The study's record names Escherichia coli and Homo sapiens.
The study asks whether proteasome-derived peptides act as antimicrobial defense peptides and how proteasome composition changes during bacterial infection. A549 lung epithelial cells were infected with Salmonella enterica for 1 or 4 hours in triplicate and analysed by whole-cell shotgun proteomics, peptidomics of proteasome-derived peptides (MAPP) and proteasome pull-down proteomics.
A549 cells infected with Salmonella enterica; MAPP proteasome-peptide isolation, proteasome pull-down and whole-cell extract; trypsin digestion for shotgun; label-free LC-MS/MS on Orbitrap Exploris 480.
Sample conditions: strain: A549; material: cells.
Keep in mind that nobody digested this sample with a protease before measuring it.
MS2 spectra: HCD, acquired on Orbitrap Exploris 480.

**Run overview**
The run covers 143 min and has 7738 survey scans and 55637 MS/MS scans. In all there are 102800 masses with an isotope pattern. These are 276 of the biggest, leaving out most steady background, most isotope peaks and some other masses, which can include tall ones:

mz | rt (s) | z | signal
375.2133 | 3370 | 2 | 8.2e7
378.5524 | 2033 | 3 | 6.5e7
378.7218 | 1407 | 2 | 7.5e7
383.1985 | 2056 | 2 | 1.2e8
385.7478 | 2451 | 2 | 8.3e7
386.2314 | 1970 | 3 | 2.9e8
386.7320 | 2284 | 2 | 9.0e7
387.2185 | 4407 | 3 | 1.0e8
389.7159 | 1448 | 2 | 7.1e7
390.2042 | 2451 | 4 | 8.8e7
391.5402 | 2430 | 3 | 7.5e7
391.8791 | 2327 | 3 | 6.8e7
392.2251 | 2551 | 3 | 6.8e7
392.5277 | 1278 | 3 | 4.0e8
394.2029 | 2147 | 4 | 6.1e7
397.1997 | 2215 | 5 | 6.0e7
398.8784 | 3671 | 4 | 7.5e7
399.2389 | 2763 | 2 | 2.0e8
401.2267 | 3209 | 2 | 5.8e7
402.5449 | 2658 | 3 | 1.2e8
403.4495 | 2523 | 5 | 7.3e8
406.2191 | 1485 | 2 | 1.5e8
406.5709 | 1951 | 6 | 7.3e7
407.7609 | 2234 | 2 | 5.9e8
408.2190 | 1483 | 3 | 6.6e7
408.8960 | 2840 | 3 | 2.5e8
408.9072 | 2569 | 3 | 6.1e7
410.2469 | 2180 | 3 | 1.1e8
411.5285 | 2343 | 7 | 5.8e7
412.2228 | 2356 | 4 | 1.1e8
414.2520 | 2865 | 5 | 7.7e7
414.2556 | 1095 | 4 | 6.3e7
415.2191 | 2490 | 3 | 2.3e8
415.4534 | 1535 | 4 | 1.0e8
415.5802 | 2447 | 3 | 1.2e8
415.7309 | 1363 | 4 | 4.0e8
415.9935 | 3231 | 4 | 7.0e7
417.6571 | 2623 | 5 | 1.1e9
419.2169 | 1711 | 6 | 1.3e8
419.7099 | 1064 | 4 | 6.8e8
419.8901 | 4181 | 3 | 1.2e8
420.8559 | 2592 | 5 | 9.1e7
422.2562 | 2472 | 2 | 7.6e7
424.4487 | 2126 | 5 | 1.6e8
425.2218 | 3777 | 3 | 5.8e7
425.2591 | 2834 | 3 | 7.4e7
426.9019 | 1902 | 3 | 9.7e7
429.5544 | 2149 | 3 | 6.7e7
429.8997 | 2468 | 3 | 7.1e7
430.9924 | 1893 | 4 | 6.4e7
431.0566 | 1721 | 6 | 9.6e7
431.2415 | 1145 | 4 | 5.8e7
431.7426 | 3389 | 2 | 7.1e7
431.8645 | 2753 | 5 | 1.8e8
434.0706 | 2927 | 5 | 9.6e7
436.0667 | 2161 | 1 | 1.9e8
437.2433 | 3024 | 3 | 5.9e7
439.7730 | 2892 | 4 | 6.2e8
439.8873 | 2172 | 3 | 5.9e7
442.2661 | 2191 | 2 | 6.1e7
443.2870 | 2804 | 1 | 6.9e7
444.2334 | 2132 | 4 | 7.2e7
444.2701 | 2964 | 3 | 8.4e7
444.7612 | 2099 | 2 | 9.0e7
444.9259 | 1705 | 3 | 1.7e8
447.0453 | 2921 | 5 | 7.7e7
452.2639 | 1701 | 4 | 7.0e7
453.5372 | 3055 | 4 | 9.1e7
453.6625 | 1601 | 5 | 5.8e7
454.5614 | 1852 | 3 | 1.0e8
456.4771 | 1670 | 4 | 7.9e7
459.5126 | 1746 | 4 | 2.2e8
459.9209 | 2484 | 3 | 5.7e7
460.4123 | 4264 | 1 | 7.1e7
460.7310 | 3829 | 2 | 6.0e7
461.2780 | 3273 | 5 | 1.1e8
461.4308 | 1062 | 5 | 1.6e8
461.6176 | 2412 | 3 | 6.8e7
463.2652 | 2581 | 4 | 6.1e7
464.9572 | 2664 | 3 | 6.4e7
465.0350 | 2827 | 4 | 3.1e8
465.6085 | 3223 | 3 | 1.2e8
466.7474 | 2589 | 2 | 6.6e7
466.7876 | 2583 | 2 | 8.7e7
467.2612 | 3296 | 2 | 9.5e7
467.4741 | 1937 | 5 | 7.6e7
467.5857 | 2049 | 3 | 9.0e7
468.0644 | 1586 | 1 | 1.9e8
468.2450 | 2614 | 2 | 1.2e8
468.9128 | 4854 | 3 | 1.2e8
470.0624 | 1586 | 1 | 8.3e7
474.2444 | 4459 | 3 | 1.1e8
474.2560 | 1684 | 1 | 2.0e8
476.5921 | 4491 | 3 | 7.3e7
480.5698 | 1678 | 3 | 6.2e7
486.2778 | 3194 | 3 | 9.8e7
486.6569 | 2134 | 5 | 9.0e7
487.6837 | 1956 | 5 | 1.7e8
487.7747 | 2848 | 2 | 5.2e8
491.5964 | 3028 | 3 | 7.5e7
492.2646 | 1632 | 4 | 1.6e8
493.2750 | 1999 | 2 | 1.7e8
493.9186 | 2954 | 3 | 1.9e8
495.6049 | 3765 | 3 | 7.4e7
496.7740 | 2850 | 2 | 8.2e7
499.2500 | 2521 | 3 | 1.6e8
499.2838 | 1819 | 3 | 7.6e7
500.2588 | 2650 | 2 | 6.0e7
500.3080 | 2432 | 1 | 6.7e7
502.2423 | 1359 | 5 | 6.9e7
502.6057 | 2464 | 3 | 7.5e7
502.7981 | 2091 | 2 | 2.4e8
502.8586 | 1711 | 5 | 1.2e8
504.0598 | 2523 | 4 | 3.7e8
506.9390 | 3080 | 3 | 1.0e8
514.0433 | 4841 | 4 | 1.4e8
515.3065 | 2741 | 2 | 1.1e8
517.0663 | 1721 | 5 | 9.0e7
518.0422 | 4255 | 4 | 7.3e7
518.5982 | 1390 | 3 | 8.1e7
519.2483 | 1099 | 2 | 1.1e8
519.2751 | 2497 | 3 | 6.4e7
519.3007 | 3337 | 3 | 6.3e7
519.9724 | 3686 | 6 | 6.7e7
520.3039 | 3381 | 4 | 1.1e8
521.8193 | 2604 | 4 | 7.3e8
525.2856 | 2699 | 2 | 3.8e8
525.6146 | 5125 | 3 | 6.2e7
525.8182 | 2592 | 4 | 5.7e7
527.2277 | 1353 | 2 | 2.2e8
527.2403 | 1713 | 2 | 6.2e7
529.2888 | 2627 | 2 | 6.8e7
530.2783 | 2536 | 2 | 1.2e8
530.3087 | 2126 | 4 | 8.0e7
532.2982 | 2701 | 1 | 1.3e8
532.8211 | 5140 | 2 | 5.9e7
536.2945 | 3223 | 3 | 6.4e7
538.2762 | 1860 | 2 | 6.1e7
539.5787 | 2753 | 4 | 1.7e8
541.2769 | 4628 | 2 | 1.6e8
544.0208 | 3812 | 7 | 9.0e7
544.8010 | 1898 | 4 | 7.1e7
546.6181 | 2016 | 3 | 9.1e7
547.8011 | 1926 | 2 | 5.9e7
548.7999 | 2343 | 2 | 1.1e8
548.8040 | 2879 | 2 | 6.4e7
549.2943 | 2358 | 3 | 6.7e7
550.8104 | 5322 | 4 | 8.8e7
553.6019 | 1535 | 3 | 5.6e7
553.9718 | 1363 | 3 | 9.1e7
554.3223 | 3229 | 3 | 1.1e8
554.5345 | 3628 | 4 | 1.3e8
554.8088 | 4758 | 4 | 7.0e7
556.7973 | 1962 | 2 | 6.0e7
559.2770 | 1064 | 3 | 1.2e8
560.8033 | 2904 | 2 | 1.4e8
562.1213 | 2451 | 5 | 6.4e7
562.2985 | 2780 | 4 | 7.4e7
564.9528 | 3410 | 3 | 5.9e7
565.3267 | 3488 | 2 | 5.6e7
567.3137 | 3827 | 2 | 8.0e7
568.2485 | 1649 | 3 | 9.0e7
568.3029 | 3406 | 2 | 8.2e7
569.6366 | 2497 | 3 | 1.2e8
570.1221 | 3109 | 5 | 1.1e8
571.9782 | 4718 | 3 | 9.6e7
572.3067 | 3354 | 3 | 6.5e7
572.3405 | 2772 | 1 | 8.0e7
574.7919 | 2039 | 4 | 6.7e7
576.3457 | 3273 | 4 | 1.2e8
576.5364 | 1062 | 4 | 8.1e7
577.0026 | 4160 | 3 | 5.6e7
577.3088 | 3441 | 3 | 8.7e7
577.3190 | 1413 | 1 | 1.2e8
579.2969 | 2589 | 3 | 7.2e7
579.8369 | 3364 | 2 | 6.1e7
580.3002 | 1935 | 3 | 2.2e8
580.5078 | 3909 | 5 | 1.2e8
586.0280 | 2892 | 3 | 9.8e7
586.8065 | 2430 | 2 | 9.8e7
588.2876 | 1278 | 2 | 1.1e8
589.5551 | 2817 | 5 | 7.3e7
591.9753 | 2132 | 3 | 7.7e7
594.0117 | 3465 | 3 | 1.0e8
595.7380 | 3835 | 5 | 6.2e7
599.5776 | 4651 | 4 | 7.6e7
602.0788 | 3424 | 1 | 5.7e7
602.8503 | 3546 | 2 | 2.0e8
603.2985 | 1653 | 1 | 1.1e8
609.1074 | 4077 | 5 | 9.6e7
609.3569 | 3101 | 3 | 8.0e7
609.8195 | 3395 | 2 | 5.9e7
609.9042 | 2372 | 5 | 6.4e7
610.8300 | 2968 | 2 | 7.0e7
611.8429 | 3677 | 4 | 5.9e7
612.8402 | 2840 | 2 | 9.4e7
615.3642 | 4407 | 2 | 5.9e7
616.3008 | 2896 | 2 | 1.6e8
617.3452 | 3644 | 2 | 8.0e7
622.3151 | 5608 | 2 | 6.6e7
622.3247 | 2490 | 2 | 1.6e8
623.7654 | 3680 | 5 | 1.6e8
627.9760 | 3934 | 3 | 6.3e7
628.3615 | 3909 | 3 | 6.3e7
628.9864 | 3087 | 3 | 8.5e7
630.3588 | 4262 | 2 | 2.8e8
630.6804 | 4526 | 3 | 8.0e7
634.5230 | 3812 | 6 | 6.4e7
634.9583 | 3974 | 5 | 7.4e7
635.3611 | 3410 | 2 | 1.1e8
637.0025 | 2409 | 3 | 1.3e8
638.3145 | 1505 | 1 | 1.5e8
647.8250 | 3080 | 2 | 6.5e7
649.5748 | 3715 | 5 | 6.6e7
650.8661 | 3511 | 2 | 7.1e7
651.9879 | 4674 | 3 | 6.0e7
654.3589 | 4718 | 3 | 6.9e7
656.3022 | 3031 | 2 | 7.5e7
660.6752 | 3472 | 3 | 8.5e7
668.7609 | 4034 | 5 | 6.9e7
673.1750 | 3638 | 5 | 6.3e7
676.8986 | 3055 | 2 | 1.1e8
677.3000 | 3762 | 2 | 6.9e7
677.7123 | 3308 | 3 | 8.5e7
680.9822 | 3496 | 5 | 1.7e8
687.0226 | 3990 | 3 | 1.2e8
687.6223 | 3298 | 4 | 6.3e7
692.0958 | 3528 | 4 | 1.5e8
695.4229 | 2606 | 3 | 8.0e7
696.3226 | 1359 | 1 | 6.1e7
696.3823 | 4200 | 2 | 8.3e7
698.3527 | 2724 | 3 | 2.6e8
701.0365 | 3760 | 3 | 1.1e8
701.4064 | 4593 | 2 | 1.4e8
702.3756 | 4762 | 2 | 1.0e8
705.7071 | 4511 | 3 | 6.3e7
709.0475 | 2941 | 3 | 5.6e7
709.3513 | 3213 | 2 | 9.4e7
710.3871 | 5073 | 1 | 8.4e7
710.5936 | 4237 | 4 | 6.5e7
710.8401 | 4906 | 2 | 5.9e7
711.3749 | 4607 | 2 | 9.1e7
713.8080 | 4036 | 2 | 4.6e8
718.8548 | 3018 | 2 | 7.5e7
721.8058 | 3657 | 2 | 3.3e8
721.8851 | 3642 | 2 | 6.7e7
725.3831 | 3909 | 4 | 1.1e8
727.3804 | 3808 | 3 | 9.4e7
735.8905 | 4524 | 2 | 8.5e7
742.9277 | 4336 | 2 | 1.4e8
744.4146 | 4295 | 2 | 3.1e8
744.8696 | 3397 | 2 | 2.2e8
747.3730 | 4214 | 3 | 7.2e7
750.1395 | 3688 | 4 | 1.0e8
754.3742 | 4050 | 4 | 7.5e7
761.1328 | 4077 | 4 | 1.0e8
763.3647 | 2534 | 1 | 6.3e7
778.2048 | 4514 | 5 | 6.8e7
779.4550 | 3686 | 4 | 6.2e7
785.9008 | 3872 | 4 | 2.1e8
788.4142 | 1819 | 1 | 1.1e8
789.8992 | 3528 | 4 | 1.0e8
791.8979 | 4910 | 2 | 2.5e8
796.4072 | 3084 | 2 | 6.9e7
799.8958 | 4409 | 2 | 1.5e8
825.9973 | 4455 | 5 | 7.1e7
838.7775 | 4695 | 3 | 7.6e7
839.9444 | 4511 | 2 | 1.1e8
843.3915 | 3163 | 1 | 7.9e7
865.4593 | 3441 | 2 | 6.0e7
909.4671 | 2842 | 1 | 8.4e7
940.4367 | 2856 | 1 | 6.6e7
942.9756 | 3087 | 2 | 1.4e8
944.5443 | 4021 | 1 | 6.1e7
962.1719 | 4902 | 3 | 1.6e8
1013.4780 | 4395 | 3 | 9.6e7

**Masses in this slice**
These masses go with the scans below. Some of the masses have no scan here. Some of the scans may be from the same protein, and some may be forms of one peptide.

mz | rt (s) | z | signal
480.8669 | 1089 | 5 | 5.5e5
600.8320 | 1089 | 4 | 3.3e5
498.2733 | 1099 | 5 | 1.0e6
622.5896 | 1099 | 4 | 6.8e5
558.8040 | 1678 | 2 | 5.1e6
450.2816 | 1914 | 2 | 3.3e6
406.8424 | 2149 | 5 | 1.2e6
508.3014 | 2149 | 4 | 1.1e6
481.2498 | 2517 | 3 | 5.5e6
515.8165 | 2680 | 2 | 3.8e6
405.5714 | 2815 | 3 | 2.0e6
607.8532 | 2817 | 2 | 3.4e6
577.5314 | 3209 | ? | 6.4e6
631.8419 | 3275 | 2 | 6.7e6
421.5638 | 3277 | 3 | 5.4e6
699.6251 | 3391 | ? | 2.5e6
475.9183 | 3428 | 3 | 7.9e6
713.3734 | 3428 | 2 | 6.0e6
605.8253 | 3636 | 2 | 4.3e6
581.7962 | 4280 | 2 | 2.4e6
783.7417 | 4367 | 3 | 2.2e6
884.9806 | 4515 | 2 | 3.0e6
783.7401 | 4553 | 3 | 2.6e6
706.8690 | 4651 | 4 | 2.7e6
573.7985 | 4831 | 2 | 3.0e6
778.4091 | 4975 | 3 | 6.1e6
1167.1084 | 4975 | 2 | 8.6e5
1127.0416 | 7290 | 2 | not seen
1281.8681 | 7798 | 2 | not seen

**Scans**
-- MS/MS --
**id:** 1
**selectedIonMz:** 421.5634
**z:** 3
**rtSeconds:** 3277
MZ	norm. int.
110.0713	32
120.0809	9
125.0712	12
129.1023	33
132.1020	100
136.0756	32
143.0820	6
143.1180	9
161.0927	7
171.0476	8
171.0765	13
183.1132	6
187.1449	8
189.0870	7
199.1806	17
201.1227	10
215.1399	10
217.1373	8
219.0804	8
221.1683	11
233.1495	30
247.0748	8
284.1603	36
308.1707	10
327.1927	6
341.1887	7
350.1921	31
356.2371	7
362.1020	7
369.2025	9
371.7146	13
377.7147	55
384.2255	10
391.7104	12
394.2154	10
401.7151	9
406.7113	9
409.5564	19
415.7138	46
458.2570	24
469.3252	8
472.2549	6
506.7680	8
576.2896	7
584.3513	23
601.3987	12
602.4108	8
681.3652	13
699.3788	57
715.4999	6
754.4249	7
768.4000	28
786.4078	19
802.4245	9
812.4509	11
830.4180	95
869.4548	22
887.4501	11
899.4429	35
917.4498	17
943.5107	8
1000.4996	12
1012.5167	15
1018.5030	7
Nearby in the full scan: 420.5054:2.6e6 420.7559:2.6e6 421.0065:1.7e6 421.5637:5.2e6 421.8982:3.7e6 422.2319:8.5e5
Fragment annotation: 132.1020 -> y1; 233.1495 -> y2; 356.2371 -> b3; 469.3252 -> b4; 584.3513 -> b5; 699.3788 -> b6; 350.1921 -> b6++; 830.4180 -> b7; 415.7138 -> b7++; 943.5107 -> b8; 472.2549 -> b8++; 215.1399 -> y2-H2O; 681.3652 -> b6-H2O; 341.1887 -> b6-H2O++; 406.7113 -> b7-H2O++; 1012.5167 -> b9-H2O; 506.7680 -> b9-H2O++; 802.4245 -> a7; 161.0927 -> internal ST-CO; 171.0765 -> internal ST-H2O; 183.1132 -> internal IS-H2O; 189.0870 -> internal ST; 201.1227 -> internal IS; 219.0804 -> internal DM-CO; 247.0748 -> internal DM; 362.1020 -> internal DDM
Top hit: RKALDDMISTL (0.99)

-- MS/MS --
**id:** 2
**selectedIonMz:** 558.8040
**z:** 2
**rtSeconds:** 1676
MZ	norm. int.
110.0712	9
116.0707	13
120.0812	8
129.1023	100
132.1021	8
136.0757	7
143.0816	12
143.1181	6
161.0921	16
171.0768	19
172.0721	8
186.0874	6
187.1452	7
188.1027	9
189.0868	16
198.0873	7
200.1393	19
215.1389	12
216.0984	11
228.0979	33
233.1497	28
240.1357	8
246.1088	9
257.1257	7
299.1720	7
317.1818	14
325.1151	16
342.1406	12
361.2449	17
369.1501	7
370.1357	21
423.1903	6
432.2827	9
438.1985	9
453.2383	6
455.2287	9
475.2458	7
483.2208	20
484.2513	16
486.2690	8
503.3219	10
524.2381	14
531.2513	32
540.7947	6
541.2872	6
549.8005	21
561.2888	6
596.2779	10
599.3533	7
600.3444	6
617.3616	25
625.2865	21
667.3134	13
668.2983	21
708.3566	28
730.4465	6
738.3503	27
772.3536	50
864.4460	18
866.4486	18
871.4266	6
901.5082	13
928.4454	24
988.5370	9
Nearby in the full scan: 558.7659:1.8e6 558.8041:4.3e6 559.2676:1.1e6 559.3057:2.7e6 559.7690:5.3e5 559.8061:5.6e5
Fragment annotation: 132.1021 -> y1; 233.1497 -> y2; 361.2449 -> y3; 432.2827 -> y4; 503.3219 -> y5; 617.3616 -> y6; 730.4465 -> y7; 901.5082 -> y9; 988.5370 -> y10; 216.0984 -> b2; 215.1389 -> y2-H2O; 599.3533 -> y6-H2O; 198.0873 -> b2-H2O; 369.1501 -> b4-H2O; 370.1357 -> b4-NH3; 483.2208 -> b5-NH3; 596.2779 -> b6-H2O; 667.3134 -> b7-H2O; 668.2983 -> b7-NH3; 738.3503 -> b8-H2O; 866.4486 -> b9-H2O; 484.2513 -> b10-H2O++; 188.1027 -> a2; 549.8005 -> p-H2O++; 257.1257 -> internal NAA; 299.1720 -> internal INA
Top hit: QSGNINAAKTI (0.99)

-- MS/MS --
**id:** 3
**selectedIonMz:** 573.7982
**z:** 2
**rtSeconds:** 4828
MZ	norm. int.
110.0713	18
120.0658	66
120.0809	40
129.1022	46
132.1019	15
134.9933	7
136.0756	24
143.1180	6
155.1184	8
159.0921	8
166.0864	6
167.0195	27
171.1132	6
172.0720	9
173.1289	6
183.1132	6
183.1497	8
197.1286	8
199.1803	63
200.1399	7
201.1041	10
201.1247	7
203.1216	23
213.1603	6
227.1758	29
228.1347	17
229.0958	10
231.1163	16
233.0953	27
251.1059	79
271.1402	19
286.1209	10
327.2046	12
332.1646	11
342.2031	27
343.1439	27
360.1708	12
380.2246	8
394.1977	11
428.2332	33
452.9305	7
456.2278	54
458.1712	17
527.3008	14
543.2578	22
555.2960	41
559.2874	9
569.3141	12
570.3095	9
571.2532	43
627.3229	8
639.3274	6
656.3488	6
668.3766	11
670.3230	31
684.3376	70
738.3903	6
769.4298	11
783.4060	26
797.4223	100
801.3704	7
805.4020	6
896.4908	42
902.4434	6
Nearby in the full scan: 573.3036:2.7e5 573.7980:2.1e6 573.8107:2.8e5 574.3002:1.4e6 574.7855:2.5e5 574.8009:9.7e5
Fragment annotation: 120.0658 -> y1; 251.1059 -> y2; 805.4020 -> y8; 227.1758 -> b2; 342.2031 -> b3; 627.3229 -> b6; 684.3376 -> b7; 797.4223 -> b8; 896.4908 -> b9; 233.0953 -> y2-H2O; 332.1646 -> y3-H2O; 559.2874 -> y6-H2O; 199.1803 -> a2; 656.3488 -> a7; 769.4298 -> a8; 143.1180 -> internal GI-CO; 171.1132 -> internal GI; 203.1216 -> internal VM-CO; 213.1603 -> internal IV; 228.1347 -> internal GGI; 231.1163 -> internal VM; 286.1209 -> internal PMG; 327.2046 -> internal GGIV; 343.1439 -> internal PMGG; 456.2278 -> internal PMGGI; 555.2960 -> internal PMGGIV
Top hit: LLDPMGGIVMT (0.99)

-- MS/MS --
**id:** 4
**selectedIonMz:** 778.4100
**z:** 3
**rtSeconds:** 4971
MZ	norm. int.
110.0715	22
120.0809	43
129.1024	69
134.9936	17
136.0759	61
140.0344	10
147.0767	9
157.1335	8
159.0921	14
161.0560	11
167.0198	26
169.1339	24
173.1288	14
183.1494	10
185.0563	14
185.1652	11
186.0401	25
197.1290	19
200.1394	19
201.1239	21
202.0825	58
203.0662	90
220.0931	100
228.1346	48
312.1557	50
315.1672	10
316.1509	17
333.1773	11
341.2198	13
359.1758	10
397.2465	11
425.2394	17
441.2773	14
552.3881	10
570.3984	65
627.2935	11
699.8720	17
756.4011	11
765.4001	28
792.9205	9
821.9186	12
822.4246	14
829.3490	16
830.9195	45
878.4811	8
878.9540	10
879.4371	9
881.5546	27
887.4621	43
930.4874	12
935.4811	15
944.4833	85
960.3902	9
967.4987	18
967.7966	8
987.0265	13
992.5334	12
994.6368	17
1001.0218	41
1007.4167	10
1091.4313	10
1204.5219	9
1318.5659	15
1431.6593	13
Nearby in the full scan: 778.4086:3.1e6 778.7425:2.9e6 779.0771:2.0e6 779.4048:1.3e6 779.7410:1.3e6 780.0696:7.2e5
Fragment annotation: 220.0931 -> y2; 333.1773 -> y3; 129.1024 -> b2++; 570.3984 -> b5; 881.5546 -> b8; 441.2773 -> b8++; 994.6368 -> b9; 699.8720 -> b13++; 765.4001 -> b14++; 830.9195 -> b15++; 887.4621 -> b16++; 944.4833 -> b17++; 1001.0218 -> b18++; 202.0825 -> y2-H2O; 203.0662 -> y2-NH3; 315.1672 -> y3-H2O; 316.1509 -> y3-NH3; 552.3881 -> b5-H2O; 756.4011 -> b14-H2O++; 821.9186 -> b15-H2O++; 878.9540 -> b16-NH3++; 169.1339 -> internal PV-CO; 173.1288 -> internal IS-CO; 197.1290 -> internal PV; 200.1394 -> internal LN-CO; 201.1239 -> internal IS; 228.1346 -> internal LN; 312.1557 -> internal PVD; 341.2198 -> internal LNI; 359.1758 -> internal MLN; 397.2465 -> internal SIPV; 425.2394 -> internal IPVD; 822.4246 -> b15-H2O++ 13C
Top hit: KKISIPVDISDSDMMLNIINS (0.99)

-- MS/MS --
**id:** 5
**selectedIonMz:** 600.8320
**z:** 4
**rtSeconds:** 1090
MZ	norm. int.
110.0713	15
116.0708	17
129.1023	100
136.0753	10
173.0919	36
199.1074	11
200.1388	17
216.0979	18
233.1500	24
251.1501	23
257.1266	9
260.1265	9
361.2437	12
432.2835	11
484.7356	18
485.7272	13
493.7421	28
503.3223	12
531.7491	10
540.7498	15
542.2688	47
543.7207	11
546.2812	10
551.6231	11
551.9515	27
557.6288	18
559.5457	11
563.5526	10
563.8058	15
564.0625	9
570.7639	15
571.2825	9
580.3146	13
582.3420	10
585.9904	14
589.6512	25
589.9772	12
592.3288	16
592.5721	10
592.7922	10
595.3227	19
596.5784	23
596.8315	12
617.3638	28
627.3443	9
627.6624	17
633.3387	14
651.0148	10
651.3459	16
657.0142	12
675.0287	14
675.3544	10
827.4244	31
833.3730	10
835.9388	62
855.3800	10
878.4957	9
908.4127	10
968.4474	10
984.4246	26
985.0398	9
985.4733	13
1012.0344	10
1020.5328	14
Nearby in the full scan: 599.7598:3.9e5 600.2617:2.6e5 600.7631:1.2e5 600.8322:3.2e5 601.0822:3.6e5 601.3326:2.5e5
Relative to scan 2, the neutral mass is about 1283.71 Da heavier. Recurring here: that scan's y2, y3, y4, y5 and y6.
Fragment annotation: 233.1500 -> y2; 361.2437 -> y3; 432.2835 -> y4; 503.3223 -> y5; 617.3638 -> y6; 835.9388 -> b15++; 557.6288 -> b15+++; 595.3227 -> b16+++; 633.3387 -> b17+++; 657.0142 -> b18+++; 1020.5328 -> b19++; 827.4244 -> b15-NH3++; 1012.0344 -> b19-NH3++; 596.5784 -> p-NH3++++; 257.1266 -> internal NAA; 596.8315 -> p-NH3++++ 13C
Top hit: QNTKRESGRKVQSGNINAAKTI (0.90)

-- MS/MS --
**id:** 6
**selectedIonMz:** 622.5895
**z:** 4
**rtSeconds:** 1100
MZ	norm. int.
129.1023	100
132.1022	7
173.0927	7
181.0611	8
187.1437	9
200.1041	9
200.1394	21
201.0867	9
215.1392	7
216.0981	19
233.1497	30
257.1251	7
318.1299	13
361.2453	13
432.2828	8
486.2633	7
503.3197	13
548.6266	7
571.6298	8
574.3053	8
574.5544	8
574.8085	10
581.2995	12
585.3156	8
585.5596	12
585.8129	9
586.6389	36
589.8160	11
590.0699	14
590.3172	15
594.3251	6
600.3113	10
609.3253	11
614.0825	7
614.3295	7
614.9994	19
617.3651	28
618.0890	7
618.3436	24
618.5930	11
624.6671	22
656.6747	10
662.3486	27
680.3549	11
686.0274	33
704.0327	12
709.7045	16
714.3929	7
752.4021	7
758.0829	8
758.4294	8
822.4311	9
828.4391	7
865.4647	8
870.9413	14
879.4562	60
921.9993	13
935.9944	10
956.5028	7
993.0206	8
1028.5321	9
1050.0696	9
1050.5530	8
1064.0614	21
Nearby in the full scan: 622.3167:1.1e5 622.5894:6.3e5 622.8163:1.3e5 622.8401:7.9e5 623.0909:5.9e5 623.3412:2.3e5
Against scan 5, the neutral mass is about 87.03 Da heavier. Shared peaks include scan 5's y2, y3, y4, y5 and y6. Moved by the same mass, divided by the ion's charge: that scan's b15++ to 879.4562 (b16++ here), b15+++ to 586.6389 (b16+++ here), b17+++ to 662.3486 (b18+++ here), b18+++ to 686.0274 (b19+++ here), b19++ to 1064.0614 (b20++ here).
Fragment annotation: 132.1022 -> y1; 233.1497 -> y2; 361.2453 -> y3; 432.2828 -> y4; 503.3197 -> y5; 617.3651 -> y6; 758.0829 -> y21+++; 216.0981 -> b2; 822.4311 -> b15++; 548.6266 -> b15+++; 879.4562 -> b16++; 586.6389 -> b16+++; 935.9944 -> b17++; 993.0206 -> b18++; 662.3486 -> b18+++; 1028.5321 -> b19++; 686.0274 -> b19+++; 1064.0614 -> b20++; 709.7045 -> b20+++; 752.4021 -> b21+++; 215.1392 -> y2-H2O; 486.2633 -> y10-NH3++; 870.9413 -> b16-NH3++; 618.0890 -> p-H2O++++; 200.1394 -> internal AK; 257.1251 -> internal NAA
Top hit: SQNTKRESGRKVQSGNINAAKTI (0.90)

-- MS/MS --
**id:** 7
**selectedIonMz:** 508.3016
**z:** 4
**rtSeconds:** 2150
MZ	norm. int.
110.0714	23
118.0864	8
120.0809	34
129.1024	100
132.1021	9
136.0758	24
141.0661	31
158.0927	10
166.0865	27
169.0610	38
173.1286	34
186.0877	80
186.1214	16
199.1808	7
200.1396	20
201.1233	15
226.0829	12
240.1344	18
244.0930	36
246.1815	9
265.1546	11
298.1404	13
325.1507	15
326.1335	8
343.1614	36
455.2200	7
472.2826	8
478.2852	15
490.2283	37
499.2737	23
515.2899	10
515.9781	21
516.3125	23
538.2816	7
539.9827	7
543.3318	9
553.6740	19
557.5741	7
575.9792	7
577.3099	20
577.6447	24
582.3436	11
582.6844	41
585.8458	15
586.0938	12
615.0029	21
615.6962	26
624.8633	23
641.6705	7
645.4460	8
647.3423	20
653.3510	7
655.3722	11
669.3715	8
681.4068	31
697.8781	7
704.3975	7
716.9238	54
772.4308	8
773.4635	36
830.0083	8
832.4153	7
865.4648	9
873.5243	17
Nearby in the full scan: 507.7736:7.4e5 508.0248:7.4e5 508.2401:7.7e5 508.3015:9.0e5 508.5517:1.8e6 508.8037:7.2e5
Fragment annotation: 543.3318 -> y9++; 624.8633 -> y10++; 681.4068 -> y11++; 716.9238 -> y12++; 478.2852 -> y12+++; 773.4635 -> y13++; 515.9781 -> y13+++; 830.0083 -> y14++; 553.6740 -> y14+++; 873.5243 -> y15++; 582.6844 -> y15+++; 186.0877 -> b2; 169.0610 -> b2-NH3; 158.0927 -> a2; 136.0758 -> immonium Y; 516.3125 -> y13+++ 13C
Top hit: ANVSLLALYKGKKERPRS (0.99)

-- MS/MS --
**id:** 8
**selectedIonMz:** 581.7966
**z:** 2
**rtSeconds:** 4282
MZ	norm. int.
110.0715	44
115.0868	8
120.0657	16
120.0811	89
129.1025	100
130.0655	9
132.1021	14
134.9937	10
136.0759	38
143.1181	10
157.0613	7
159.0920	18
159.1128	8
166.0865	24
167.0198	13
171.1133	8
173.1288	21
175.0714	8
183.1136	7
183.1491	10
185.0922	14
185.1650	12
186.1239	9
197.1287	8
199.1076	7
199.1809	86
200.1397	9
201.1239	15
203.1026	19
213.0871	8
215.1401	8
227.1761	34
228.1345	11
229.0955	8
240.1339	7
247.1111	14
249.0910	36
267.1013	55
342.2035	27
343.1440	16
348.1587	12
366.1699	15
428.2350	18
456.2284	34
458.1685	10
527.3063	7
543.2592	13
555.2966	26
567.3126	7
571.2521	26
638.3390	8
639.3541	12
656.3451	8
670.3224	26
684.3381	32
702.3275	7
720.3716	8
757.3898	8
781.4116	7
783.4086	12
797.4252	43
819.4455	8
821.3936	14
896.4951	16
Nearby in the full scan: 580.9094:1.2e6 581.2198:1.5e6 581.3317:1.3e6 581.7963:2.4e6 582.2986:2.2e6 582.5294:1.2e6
Compared with scan 3, this peptide measures about 16.00 Da heavier. Shared peaks include scan 3's b2, b3, b7, b8, b9 and y1. Moved by the same mass: that scan's y2 to 267.1013, y8 to 821.3936.
Fragment annotation: 120.0657 -> y1; 267.1013 -> y2; 366.1699 -> y3; 821.3936 -> y8; 227.1761 -> b2; 342.2035 -> b3; 684.3381 -> b7; 797.4252 -> b8; 896.4951 -> b9; 203.1026 -> y2-CH4SO; 249.0910 -> y2-H2O; 348.1587 -> y3-H2O; 757.3898 -> y8-CH4SO; 199.1809 -> a2; 656.3451 -> a7; 228.1345 -> internal GGI; 343.1440 -> internal PMGG; 456.2284 -> internal PMGGI; 555.2966 -> internal PMGGIV
Top hit: LLDPMGGIVM[+15.9949]T (0.99)

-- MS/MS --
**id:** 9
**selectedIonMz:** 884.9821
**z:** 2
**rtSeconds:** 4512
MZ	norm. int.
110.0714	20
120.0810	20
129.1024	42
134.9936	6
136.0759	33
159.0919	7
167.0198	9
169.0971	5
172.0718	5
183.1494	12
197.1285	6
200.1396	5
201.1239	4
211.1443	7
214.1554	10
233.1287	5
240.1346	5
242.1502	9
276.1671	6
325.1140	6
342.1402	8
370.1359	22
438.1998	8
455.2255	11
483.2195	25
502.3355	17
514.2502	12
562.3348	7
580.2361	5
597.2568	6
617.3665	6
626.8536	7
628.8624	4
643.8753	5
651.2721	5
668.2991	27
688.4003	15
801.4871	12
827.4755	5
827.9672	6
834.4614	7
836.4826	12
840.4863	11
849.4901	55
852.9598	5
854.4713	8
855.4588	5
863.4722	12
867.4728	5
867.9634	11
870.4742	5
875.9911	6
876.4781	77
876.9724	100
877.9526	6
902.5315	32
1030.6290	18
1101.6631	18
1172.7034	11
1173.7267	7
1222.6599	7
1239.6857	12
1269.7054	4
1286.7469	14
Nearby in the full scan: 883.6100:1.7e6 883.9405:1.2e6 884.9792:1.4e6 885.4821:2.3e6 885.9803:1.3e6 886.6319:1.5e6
Fragment annotation: 276.1671 -> y2; 502.3355 -> y4; 617.3665 -> y5; 688.4003 -> y6; 801.4871 -> y7; 902.5315 -> y8; 1030.6290 -> y9; 1101.6631 -> y10; 1172.7034 -> y11; 1286.7469 -> y12; 643.8753 -> y12++; 370.1359 -> b4; 483.2195 -> b5; 597.2568 -> b6; 668.2991 -> b7; 1269.7054 -> y12-NH3; 580.2361 -> b6-NH3; 651.2721 -> b7-NH3; 342.1402 -> a4; 455.2255 -> a5; 876.4781 -> p-NH3++; 876.9724 -> p-NH3++ 13C
Top hit: [-17.0265]-QSGNINAAKTIADIIRT (0.99)

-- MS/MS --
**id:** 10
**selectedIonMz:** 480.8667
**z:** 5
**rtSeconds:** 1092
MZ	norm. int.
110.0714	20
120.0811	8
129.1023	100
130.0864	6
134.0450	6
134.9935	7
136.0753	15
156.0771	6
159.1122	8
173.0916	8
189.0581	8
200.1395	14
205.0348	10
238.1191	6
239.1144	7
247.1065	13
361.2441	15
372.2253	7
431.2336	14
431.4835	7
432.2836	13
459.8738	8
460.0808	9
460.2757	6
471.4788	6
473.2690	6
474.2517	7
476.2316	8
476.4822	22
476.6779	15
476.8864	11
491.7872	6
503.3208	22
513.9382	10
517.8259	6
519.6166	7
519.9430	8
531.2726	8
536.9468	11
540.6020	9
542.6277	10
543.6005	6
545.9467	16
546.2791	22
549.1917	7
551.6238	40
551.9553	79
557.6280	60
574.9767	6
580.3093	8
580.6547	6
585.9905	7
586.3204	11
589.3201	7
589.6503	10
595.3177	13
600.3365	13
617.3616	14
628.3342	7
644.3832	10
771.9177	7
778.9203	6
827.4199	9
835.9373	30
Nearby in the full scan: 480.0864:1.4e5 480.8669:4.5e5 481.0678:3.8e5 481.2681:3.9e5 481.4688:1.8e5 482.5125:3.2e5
The same neutral mass as scan 5, at another charge and at about the same time. Recurring here: scan 5's b15++, b15+++, b16+++, y3, y4, y5 and y6.
Fragment annotation: 361.2441 -> y3; 432.2836 -> y4; 503.3208 -> y5; 617.3616 -> y6; 778.9203 -> b14++; 519.6166 -> b14+++; 835.9373 -> b15++; 557.6280 -> b15+++; 595.3177 -> b16+++; 600.3365 -> y6-NH3; 827.4199 -> b15-NH3++; 372.2253 -> internal AAKT
Top hit: QNTKRESGRKVQSGNINAAKTI (0.90)

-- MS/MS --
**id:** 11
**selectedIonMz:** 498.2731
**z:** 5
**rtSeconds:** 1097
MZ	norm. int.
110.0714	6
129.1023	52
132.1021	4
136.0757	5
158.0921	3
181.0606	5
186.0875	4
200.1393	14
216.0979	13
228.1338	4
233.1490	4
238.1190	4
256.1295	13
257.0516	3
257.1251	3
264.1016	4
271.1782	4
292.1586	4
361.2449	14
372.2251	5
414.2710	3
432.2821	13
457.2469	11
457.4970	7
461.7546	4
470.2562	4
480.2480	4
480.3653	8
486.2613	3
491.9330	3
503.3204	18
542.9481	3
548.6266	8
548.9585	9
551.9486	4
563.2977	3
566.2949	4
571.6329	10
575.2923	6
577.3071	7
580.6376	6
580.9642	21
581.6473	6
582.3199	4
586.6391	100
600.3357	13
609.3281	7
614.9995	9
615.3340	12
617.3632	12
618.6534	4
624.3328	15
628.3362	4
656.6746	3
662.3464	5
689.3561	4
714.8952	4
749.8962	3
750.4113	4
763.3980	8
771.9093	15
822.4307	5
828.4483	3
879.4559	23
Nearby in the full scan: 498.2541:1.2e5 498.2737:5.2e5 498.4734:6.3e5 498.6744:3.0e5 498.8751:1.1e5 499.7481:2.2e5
Same neutral mass as scan 6, at another charge and at about the same time. The peaks in common include scan 6's b16+++, b18+++, y1, y2, y3, y4, y5 and y6.
Fragment annotation: 132.1021 -> y1; 233.1490 -> y2; 361.2449 -> y3; 432.2821 -> y4; 503.3204 -> y5; 617.3632 -> y6; 216.0979 -> b2; 750.4113 -> b13++; 822.4307 -> b15++; 548.6266 -> b15+++; 879.4559 -> b16++; 586.6391 -> b16+++; 624.3328 -> b17+++; 662.3464 -> b18+++; 414.2710 -> y4-H2O; 600.3357 -> y6-NH3; 486.2613 -> y10-NH3++; 158.0921 -> internal NA-CO; 186.0875 -> internal NA; 200.1393 -> internal AK; 228.1338 -> internal VQ; 257.1251 -> internal NAA; 271.1782 -> internal AAK; 372.2251 -> internal AAKT; 548.9585 -> b15+++ 13C
Top hit: SQNTKRESGRKVQSGNINAAKTI (0.90)

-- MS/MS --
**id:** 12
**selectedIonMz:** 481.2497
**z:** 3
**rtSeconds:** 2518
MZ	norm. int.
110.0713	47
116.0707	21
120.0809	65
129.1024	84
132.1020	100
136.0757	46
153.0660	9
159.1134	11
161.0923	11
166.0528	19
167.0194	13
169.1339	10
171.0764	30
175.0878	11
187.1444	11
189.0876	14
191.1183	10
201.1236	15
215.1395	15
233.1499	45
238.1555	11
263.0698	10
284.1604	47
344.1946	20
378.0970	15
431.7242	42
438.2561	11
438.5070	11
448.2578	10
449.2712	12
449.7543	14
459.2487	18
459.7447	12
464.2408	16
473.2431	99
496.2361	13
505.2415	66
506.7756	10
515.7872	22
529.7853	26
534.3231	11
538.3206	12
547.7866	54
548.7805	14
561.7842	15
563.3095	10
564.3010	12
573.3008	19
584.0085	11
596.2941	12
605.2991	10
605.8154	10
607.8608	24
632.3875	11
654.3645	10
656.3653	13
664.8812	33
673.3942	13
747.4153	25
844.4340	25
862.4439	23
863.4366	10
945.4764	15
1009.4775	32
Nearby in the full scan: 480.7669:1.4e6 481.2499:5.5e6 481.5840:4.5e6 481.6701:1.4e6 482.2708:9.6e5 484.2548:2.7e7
Relative to scan 1, this peptide measures about 179.06 Da heavier. The peaks in common include scan 1's y1 and y2. Moved by the same mass, divided by the ion's charge: scan 1's b7 to 1009.4775 (b8 here), b7++ to 505.2415 (b8++ here), b8++ to 561.7842 (b9++ here).
Fragment annotation: 132.1020 -> y1; 233.1499 -> y2; 632.3875 -> b5; 747.4153 -> b6; 862.4439 -> b7; 431.7242 -> b7++; 1009.4775 -> b8; 505.2415 -> b8++; 561.7842 -> b9++; 605.2991 -> b10++; 215.1395 -> y2-H2O; 844.4340 -> b7-H2O; 945.4764 -> b8-CH4SO; 496.2361 -> b8-H2O++; 596.2941 -> b10-H2O++; 378.0970 -> internal DDM[+15.9949]; 136.0757 -> immonium Y
Top hit: YRKALDDM[+15.9949]ISTL (0.99)

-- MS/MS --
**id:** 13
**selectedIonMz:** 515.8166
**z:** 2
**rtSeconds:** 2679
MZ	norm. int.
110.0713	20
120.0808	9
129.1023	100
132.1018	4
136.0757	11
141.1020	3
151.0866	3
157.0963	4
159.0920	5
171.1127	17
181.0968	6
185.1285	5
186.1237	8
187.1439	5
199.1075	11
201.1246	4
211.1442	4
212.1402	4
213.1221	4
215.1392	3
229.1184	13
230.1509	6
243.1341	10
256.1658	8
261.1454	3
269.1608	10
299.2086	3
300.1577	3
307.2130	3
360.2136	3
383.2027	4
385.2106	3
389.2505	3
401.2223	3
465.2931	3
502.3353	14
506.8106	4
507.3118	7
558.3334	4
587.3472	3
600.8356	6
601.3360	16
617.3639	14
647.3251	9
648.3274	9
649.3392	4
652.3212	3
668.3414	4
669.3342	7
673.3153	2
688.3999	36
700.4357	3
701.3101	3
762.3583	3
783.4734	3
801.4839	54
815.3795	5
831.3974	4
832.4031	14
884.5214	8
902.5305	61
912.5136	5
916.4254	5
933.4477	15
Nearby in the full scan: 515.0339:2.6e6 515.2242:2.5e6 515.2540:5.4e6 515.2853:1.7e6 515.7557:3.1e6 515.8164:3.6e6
Against scan 9, the neutral mass is about 738.33 Da lighter. The peaks in common include that scan's y4, y5, y6, y7 and y8.
Fragment annotation: 389.2505 -> y3; 502.3353 -> y4; 617.3639 -> y5; 688.3999 -> y6; 801.4839 -> y7; 902.5305 -> y8; 230.1509 -> b2; 783.4734 -> y7-H2O; 884.5214 -> y8-H2O; 212.1402 -> b2-H2O; 213.1221 -> b2-NH3; 506.8106 -> p-H2O++; 300.1577 -> internal IAD
Top hit: KTIADIIRT (0.99)

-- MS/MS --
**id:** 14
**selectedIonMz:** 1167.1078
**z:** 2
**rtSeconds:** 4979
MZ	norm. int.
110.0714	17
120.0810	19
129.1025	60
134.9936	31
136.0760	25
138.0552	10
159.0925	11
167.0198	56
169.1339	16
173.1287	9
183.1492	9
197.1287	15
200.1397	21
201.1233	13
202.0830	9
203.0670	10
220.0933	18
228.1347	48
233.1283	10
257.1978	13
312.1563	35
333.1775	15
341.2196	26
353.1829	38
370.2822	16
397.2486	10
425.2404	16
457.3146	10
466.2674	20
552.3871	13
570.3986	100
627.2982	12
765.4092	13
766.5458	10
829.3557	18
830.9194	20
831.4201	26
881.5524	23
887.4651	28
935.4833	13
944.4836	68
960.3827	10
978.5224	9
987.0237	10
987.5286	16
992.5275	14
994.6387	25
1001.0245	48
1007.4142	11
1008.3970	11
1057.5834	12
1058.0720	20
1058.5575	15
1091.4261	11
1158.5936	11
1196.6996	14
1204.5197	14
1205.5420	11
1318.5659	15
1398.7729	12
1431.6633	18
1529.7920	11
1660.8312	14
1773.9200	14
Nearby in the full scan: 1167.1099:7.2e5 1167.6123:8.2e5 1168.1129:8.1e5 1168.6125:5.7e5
The same neutral mass as scan 4, in a different charge state and at about the same time. The peaks in common include scan 4's b8, b9, b15++, b16++, b17++, b18++, y2 and y3.
Fragment annotation: 220.0933 -> y2; 333.1775 -> y3; 257.1978 -> b2; 370.2822 -> b3; 457.3146 -> b4; 570.3986 -> b5; 881.5524 -> b8; 994.6387 -> b9; 1196.6996 -> b11; 1529.7920 -> b14; 1660.8312 -> b15; 830.9194 -> b15++; 1773.9200 -> b16; 887.4651 -> b16++; 944.4836 -> b17++; 1001.0245 -> b18++; 202.0830 -> y2-H2O; 203.0670 -> y2-NH3; 552.3871 -> b5-H2O; 1158.5936 -> p-NH3++; 169.1339 -> internal PV-CO; 173.1287 -> internal IS-CO; 197.1287 -> internal PV; 200.1397 -> internal LN-CO; 201.1233 -> internal IS; 228.1347 -> internal LN; 312.1563 -> internal PVD; 341.2196 -> internal LNI; 397.2486 -> internal SIPV; 425.2404 -> internal IPVD; 627.2982 -> internal PVDISD; 831.4201 -> b15++ 13C
Top hit: KKISIPVDISDSDMMLNIINS (0.99)

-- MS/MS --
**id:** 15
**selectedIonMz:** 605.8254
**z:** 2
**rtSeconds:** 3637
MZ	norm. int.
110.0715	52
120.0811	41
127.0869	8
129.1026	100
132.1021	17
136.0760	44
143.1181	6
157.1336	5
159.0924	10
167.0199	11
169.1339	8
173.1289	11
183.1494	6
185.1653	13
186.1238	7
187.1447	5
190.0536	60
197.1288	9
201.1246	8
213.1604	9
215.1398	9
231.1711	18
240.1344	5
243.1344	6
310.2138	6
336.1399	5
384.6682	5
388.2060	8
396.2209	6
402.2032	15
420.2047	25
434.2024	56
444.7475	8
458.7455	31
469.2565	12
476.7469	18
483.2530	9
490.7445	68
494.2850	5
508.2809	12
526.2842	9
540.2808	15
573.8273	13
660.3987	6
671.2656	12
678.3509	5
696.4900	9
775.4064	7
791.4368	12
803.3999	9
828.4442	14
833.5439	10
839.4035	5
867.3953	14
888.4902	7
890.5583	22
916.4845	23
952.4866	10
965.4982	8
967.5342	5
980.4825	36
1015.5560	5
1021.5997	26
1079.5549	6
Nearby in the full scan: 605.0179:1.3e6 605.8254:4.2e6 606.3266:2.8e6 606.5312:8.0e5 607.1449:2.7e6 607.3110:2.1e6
Fragment annotation: 132.1021 -> y1; 231.1711 -> y2; 833.5439 -> y7; 890.5583 -> y8; 1021.5997 -> y9; 190.0536 -> b1; 336.1399 -> b5++; 384.6682 -> b6++; 867.3953 -> b7; 434.2024 -> b7++; 980.4825 -> b8; 490.7445 -> b8++; 1079.5549 -> b9; 540.2808 -> b9++; 213.1604 -> y2-H2O; 803.3999 -> b7-CH4SO; 916.4845 -> b8-CH4SO; 1015.5560 -> b9-CH4SO; 839.4035 -> a7; 952.4866 -> a8; 573.8273 -> p-CH4SO++; 169.1339 -> internal PV-CO; 197.1288 -> internal PV; 310.2138 -> internal PVL; 110.0715 -> immonium H
Top hit: [+42.0106]-M[+15.9949]MGHRPVLVL (0.99)

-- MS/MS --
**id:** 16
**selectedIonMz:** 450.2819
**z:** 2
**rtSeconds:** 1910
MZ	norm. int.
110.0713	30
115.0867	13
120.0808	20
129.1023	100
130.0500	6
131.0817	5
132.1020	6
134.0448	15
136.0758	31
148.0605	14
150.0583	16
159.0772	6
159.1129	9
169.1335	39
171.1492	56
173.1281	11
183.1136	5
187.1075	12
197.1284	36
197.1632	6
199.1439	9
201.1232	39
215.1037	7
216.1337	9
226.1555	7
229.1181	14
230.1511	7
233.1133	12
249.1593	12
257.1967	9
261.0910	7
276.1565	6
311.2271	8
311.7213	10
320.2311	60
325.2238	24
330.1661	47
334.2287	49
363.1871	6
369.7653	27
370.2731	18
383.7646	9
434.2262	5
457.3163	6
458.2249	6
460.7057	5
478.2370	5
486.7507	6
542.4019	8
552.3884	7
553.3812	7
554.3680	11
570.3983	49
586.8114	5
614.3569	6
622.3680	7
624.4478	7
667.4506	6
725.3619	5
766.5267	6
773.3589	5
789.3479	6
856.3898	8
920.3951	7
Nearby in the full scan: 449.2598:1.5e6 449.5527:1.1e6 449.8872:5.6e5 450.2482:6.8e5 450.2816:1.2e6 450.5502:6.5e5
Against scan 14, this peptide measures about 1433.65 Da lighter. The peaks in common include that scan's b2, b4 and b5.
Fragment annotation: 134.0448 -> y1; 233.1133 -> y2; 330.1661 -> y3; 257.1967 -> b2; 457.3163 -> b4; 570.3983 -> b5; 667.4506 -> b6; 334.2287 -> b6++; 383.7646 -> b7++; 215.1037 -> y2-H2O; 552.3884 -> b5-H2O; 325.2238 -> b6-H2O++; 542.4019 -> a5
Top hit: KKISIPVD (0.99)

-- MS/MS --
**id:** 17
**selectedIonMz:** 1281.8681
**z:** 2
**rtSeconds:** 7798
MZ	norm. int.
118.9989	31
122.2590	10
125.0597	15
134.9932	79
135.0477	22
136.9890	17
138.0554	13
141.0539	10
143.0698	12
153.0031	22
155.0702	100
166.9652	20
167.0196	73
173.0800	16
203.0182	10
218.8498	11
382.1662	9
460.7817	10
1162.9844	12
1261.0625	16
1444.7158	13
Fragment annotation: nothing assigned
Top hit: unknown

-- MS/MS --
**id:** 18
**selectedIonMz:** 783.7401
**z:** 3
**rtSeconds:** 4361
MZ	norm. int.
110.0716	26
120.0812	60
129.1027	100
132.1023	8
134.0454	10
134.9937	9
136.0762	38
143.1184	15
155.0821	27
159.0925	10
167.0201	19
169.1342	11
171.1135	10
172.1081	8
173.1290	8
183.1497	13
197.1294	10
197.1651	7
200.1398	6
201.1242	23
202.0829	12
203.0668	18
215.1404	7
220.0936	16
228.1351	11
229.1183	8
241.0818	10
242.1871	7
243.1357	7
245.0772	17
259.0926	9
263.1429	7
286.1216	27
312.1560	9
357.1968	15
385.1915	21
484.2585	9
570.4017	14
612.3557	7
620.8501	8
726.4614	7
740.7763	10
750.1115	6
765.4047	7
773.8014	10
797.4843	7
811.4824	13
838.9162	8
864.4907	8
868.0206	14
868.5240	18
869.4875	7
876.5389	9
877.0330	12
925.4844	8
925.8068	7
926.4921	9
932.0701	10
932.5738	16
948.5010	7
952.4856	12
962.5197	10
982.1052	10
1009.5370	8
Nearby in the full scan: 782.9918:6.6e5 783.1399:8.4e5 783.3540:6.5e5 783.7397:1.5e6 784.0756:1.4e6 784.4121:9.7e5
Relative to scan 4, the neutral mass is about 15.99 Da heavier. The peaks in common include scan 4's b2++, b5, b14++ and y2. Moved by the same mass, divided by the ion's charge: scan 4's b15++ to 838.9162, b17++ to 952.4856.
Fragment annotation: 220.0936 -> y2; 129.1027 -> b2++; 570.4017 -> b5; 765.4047 -> b14++; 838.9162 -> b15++; 952.4856 -> b17++; 202.0829 -> y2-H2O; 203.0668 -> y2-NH3; 312.1560 -> internal PVD
Top hit: KKISIPVDISDSDMM[+15.9949]LNIINS (0.80); else KKISIPVDISDSDM[+15.9949]MLNIINS (0.10)

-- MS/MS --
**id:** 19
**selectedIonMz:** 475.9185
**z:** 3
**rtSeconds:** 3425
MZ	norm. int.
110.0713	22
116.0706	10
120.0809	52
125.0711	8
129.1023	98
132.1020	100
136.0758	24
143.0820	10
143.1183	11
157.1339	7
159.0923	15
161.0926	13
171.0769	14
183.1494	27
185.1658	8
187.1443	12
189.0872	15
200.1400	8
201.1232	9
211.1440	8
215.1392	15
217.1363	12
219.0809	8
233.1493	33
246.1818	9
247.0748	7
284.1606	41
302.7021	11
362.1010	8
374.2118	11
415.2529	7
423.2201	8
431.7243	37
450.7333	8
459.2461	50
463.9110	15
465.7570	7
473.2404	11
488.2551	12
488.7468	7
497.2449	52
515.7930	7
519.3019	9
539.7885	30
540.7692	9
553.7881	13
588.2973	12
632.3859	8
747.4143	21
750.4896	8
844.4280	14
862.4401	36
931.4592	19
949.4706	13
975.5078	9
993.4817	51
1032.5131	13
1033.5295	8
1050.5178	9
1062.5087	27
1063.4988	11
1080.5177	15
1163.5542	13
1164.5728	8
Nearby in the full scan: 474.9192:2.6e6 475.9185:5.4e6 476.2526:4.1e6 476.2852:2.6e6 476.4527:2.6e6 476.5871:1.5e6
Against scan 12, this peptide measures about 15.99 Da lighter. Shared peaks include scan 12's b5, b6, b7, b7++, y1 and y2. Shifted by that mass, divided by the ion's charge: scan 12's b8 to 993.4817, b8++ to 497.2449, b9++ to 553.7881.
Fragment annotation: 132.1020 -> y1; 233.1493 -> y2; 519.3019 -> b4; 632.3859 -> b5; 747.4143 -> b6; 374.2118 -> b6++; 862.4401 -> b7; 431.7243 -> b7++; 993.4817 -> b8; 497.2449 -> b8++; 553.7881 -> b9++; 215.1392 -> y2-H2O; 415.2529 -> y4-H2O; 844.4280 -> b7-H2O; 588.2973 -> b10-H2O++; 362.1010 -> internal DDM; 136.0758 -> immonium Y
Top hit: YRKALDDMISTL (0.99)

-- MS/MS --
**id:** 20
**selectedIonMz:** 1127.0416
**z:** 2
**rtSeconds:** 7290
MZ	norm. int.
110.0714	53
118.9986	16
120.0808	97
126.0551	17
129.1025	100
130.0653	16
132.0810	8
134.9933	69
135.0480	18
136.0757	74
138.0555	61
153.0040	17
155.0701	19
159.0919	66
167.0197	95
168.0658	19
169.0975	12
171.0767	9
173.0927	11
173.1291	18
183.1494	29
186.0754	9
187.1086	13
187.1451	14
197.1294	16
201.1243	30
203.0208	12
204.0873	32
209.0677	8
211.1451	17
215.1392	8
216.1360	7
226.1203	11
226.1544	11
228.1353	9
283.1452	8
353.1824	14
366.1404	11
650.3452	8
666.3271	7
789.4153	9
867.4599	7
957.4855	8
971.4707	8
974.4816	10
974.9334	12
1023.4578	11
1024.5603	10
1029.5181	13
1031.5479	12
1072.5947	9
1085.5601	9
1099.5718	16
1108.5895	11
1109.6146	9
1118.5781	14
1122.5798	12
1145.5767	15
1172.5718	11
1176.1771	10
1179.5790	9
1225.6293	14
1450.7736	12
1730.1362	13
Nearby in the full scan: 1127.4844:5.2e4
Fragment annotation: nothing assigned
Top hit: unidentified

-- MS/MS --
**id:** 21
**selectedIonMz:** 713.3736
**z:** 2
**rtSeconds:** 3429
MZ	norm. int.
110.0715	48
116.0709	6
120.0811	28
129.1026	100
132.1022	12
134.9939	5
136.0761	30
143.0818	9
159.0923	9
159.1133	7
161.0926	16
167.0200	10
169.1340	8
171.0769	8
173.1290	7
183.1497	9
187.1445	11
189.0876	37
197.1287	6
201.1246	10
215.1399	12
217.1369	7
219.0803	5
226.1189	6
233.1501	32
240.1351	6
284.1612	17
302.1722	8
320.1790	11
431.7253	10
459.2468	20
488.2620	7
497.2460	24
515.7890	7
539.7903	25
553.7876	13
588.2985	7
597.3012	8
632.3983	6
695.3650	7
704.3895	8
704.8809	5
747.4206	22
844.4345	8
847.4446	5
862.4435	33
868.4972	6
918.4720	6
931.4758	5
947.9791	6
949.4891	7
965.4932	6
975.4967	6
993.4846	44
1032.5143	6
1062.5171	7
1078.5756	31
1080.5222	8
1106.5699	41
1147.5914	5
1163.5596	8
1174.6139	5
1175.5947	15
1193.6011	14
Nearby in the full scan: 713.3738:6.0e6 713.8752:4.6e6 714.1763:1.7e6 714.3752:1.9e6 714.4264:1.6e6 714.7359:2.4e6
Same neutral mass as scan 19, in a different charge state and at about the same time. The peaks in common include scan 19's b6, b7, b7++, b8, b8++, b9++, y1 and y2.
Fragment annotation: 132.1022 -> y1; 233.1501 -> y2; 320.1790 -> y3; 747.4206 -> b6; 862.4435 -> b7; 431.7253 -> b7++; 993.4846 -> b8; 497.2460 -> b8++; 1106.5699 -> b9; 553.7876 -> b9++; 1193.6011 -> b10; 597.3012 -> b10++; 215.1399 -> y2-H2O; 302.1722 -> y3-H2O; 844.4345 -> b7-H2O; 1175.5947 -> b10-H2O; 588.2985 -> b10-H2O++; 965.4932 -> a8; 1078.5756 -> a9; 136.0761 -> immonium Y
Top hit: YRKALDDMISTL (0.50); else YKRALDDMISTL (0.50)

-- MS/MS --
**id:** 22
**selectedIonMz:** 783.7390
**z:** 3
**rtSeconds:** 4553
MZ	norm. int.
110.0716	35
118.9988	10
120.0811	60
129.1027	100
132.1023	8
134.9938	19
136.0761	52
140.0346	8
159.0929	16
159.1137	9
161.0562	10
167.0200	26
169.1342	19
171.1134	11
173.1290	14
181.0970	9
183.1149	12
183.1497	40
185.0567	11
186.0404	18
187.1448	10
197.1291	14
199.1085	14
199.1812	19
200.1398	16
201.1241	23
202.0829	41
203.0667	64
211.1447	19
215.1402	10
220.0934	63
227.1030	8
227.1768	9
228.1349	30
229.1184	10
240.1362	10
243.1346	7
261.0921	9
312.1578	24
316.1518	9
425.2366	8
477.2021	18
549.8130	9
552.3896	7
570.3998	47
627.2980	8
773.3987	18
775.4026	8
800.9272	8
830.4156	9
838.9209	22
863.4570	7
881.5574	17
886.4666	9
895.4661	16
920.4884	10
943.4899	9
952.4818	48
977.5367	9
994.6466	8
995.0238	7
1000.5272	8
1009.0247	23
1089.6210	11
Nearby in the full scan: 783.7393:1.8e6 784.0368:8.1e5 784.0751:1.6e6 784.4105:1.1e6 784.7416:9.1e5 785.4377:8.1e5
Relative to scan 4, this peptide measures about 15.99 Da heavier. Recurring here: scan 4's b2++, b5, b8 and y2. Shifted by that mass, divided by the ion's charge: scan 4's b14++ to 773.3987, b15++ to 838.9209, b16++ to 895.4661, b17++ to 952.4818, b18++ to 1009.0247.
Fragment annotation: 220.0934 -> y2; 129.1027 -> b2++; 570.3998 -> b5; 881.5574 -> b8; 773.3987 -> b14++; 838.9209 -> b15++; 895.4661 -> b16++; 952.4818 -> b17++; 1009.0247 -> b18++; 202.0829 -> y2-H2O; 203.0667 -> y2-NH3; 316.1518 -> y3-NH3; 552.3896 -> b5-H2O; 169.1342 -> internal PV-CO; 173.1290 -> internal IS-CO; 183.1149 -> internal IS-H2O; 183.1497 -> internal IP-CO; 197.1291 -> internal PV; 199.1812 -> internal II-CO; 200.1398 -> internal LN-CO; 201.1241 -> internal IS; 211.1447 -> internal IP; 227.1768 -> internal II; 228.1349 -> internal LN; 229.1184 -> internal DI; 312.1578 -> internal PVD; 627.2980 -> internal PVDISD
Top hit: KKISIPVDISDSDM[+15.9949]MLNIINS (0.95)

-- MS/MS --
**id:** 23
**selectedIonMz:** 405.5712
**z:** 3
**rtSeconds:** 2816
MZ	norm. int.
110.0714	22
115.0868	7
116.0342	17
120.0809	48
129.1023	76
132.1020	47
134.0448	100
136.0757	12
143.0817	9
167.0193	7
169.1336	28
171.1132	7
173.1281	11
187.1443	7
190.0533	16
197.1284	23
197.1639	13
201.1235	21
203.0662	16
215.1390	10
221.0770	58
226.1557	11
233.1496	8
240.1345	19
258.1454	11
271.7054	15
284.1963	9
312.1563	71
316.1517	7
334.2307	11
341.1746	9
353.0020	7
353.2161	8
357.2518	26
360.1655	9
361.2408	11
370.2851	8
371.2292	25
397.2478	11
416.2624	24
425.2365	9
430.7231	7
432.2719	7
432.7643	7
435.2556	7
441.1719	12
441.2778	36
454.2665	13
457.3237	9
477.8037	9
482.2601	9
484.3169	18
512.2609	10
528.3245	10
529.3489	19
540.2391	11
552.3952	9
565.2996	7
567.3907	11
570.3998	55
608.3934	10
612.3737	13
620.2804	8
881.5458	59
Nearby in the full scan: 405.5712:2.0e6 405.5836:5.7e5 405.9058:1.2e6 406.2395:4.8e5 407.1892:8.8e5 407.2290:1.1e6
Relative to scan 16, this peptide measures about 315.14 Da heavier. Recurring here: that scan's b5, b6++ and y1.
Fragment annotation: 134.0448 -> y1; 221.0770 -> y2; 129.1023 -> b2++; 370.2851 -> b3; 570.3998 -> b5; 334.2307 -> b6++; 881.5458 -> b8; 441.2778 -> b8++; 116.0342 -> y1-H2O; 203.0662 -> y2-H2O; 316.1517 -> y3-H2O; 432.2719 -> b8-H2O++; 432.7643 -> b8-NH3++; 312.1563 -> internal PVD; 397.2478 -> internal SIPV
Top hit: KKISIPVDISD (0.99)

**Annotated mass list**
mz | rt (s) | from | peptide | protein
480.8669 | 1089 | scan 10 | QNTKRESGRKVQSGNINAAKTI | CCT3
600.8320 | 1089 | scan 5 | QNTKRESGRKVQSGNINAAKTI | CCT3
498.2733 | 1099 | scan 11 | SQNTKRESGRKVQSGNINAAKTI | CCT3
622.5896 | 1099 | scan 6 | SQNTKRESGRKVQSGNINAAKTI | CCT3
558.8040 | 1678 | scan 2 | QSGNINAAKTI | CCT3
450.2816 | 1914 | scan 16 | KKISIPVD | CCT3
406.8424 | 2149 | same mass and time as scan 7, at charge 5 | ANVSLLALYKGKKERPRS | RPS23
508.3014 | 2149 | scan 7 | ANVSLLALYKGKKERPRS | RPS23
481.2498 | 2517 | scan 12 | YRKALDDM[+15.9949]ISTL | CCT3
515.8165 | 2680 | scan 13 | KTIADIIRT | CCT3
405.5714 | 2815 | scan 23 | KKISIPVDISD | CCT3
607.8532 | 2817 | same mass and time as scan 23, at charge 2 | KKISIPVDISD | CCT3
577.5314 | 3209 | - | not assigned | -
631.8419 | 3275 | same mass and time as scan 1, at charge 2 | RKALDDMISTL | CCT3
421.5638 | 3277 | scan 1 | RKALDDMISTL | CCT3
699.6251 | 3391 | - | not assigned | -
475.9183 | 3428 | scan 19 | YRKALDDMISTL | CCT3
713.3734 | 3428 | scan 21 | YRKALDDMISTL (uncertain) | CCT3, if the peptide is right
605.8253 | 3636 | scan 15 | [+42.0106]-M[+15.9949]MGHRPVLVL | CCT3
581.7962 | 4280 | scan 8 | LLDPMGGIVM[+15.9949]T | CCT3
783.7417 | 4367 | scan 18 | KKISIPVDISDSDMM[+15.9949]LNIINS (site uncertain) | CCT3
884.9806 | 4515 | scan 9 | [-17.0265]-QSGNINAAKTIADIIRT | CCT3
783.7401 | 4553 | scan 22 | KKISIPVDISDSDM[+15.9949]MLNIINS | CCT3
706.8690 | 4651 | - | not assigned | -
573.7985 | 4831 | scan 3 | LLDPMGGIVMT | CCT3
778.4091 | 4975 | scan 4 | KKISIPVDISDSDMMLNIINS | CCT3
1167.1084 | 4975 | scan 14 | KKISIPVDISDSDMMLNIINS | CCT3
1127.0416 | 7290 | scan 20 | not assigned | -
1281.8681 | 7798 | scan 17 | not assigned | -

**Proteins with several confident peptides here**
- Scans 1, 2, 3, 4, 5, 6, 8, 9, 10, 11, 12, 13, 14, 15, 16, 18, 19, 22 and 23: 12 peptides of T-complex protein 1 subunit gamma (CCT3, P49368). These scans cover residues 1-39, 50-60 and 126-158 of its 545 residues. Scan 21 may belong here too.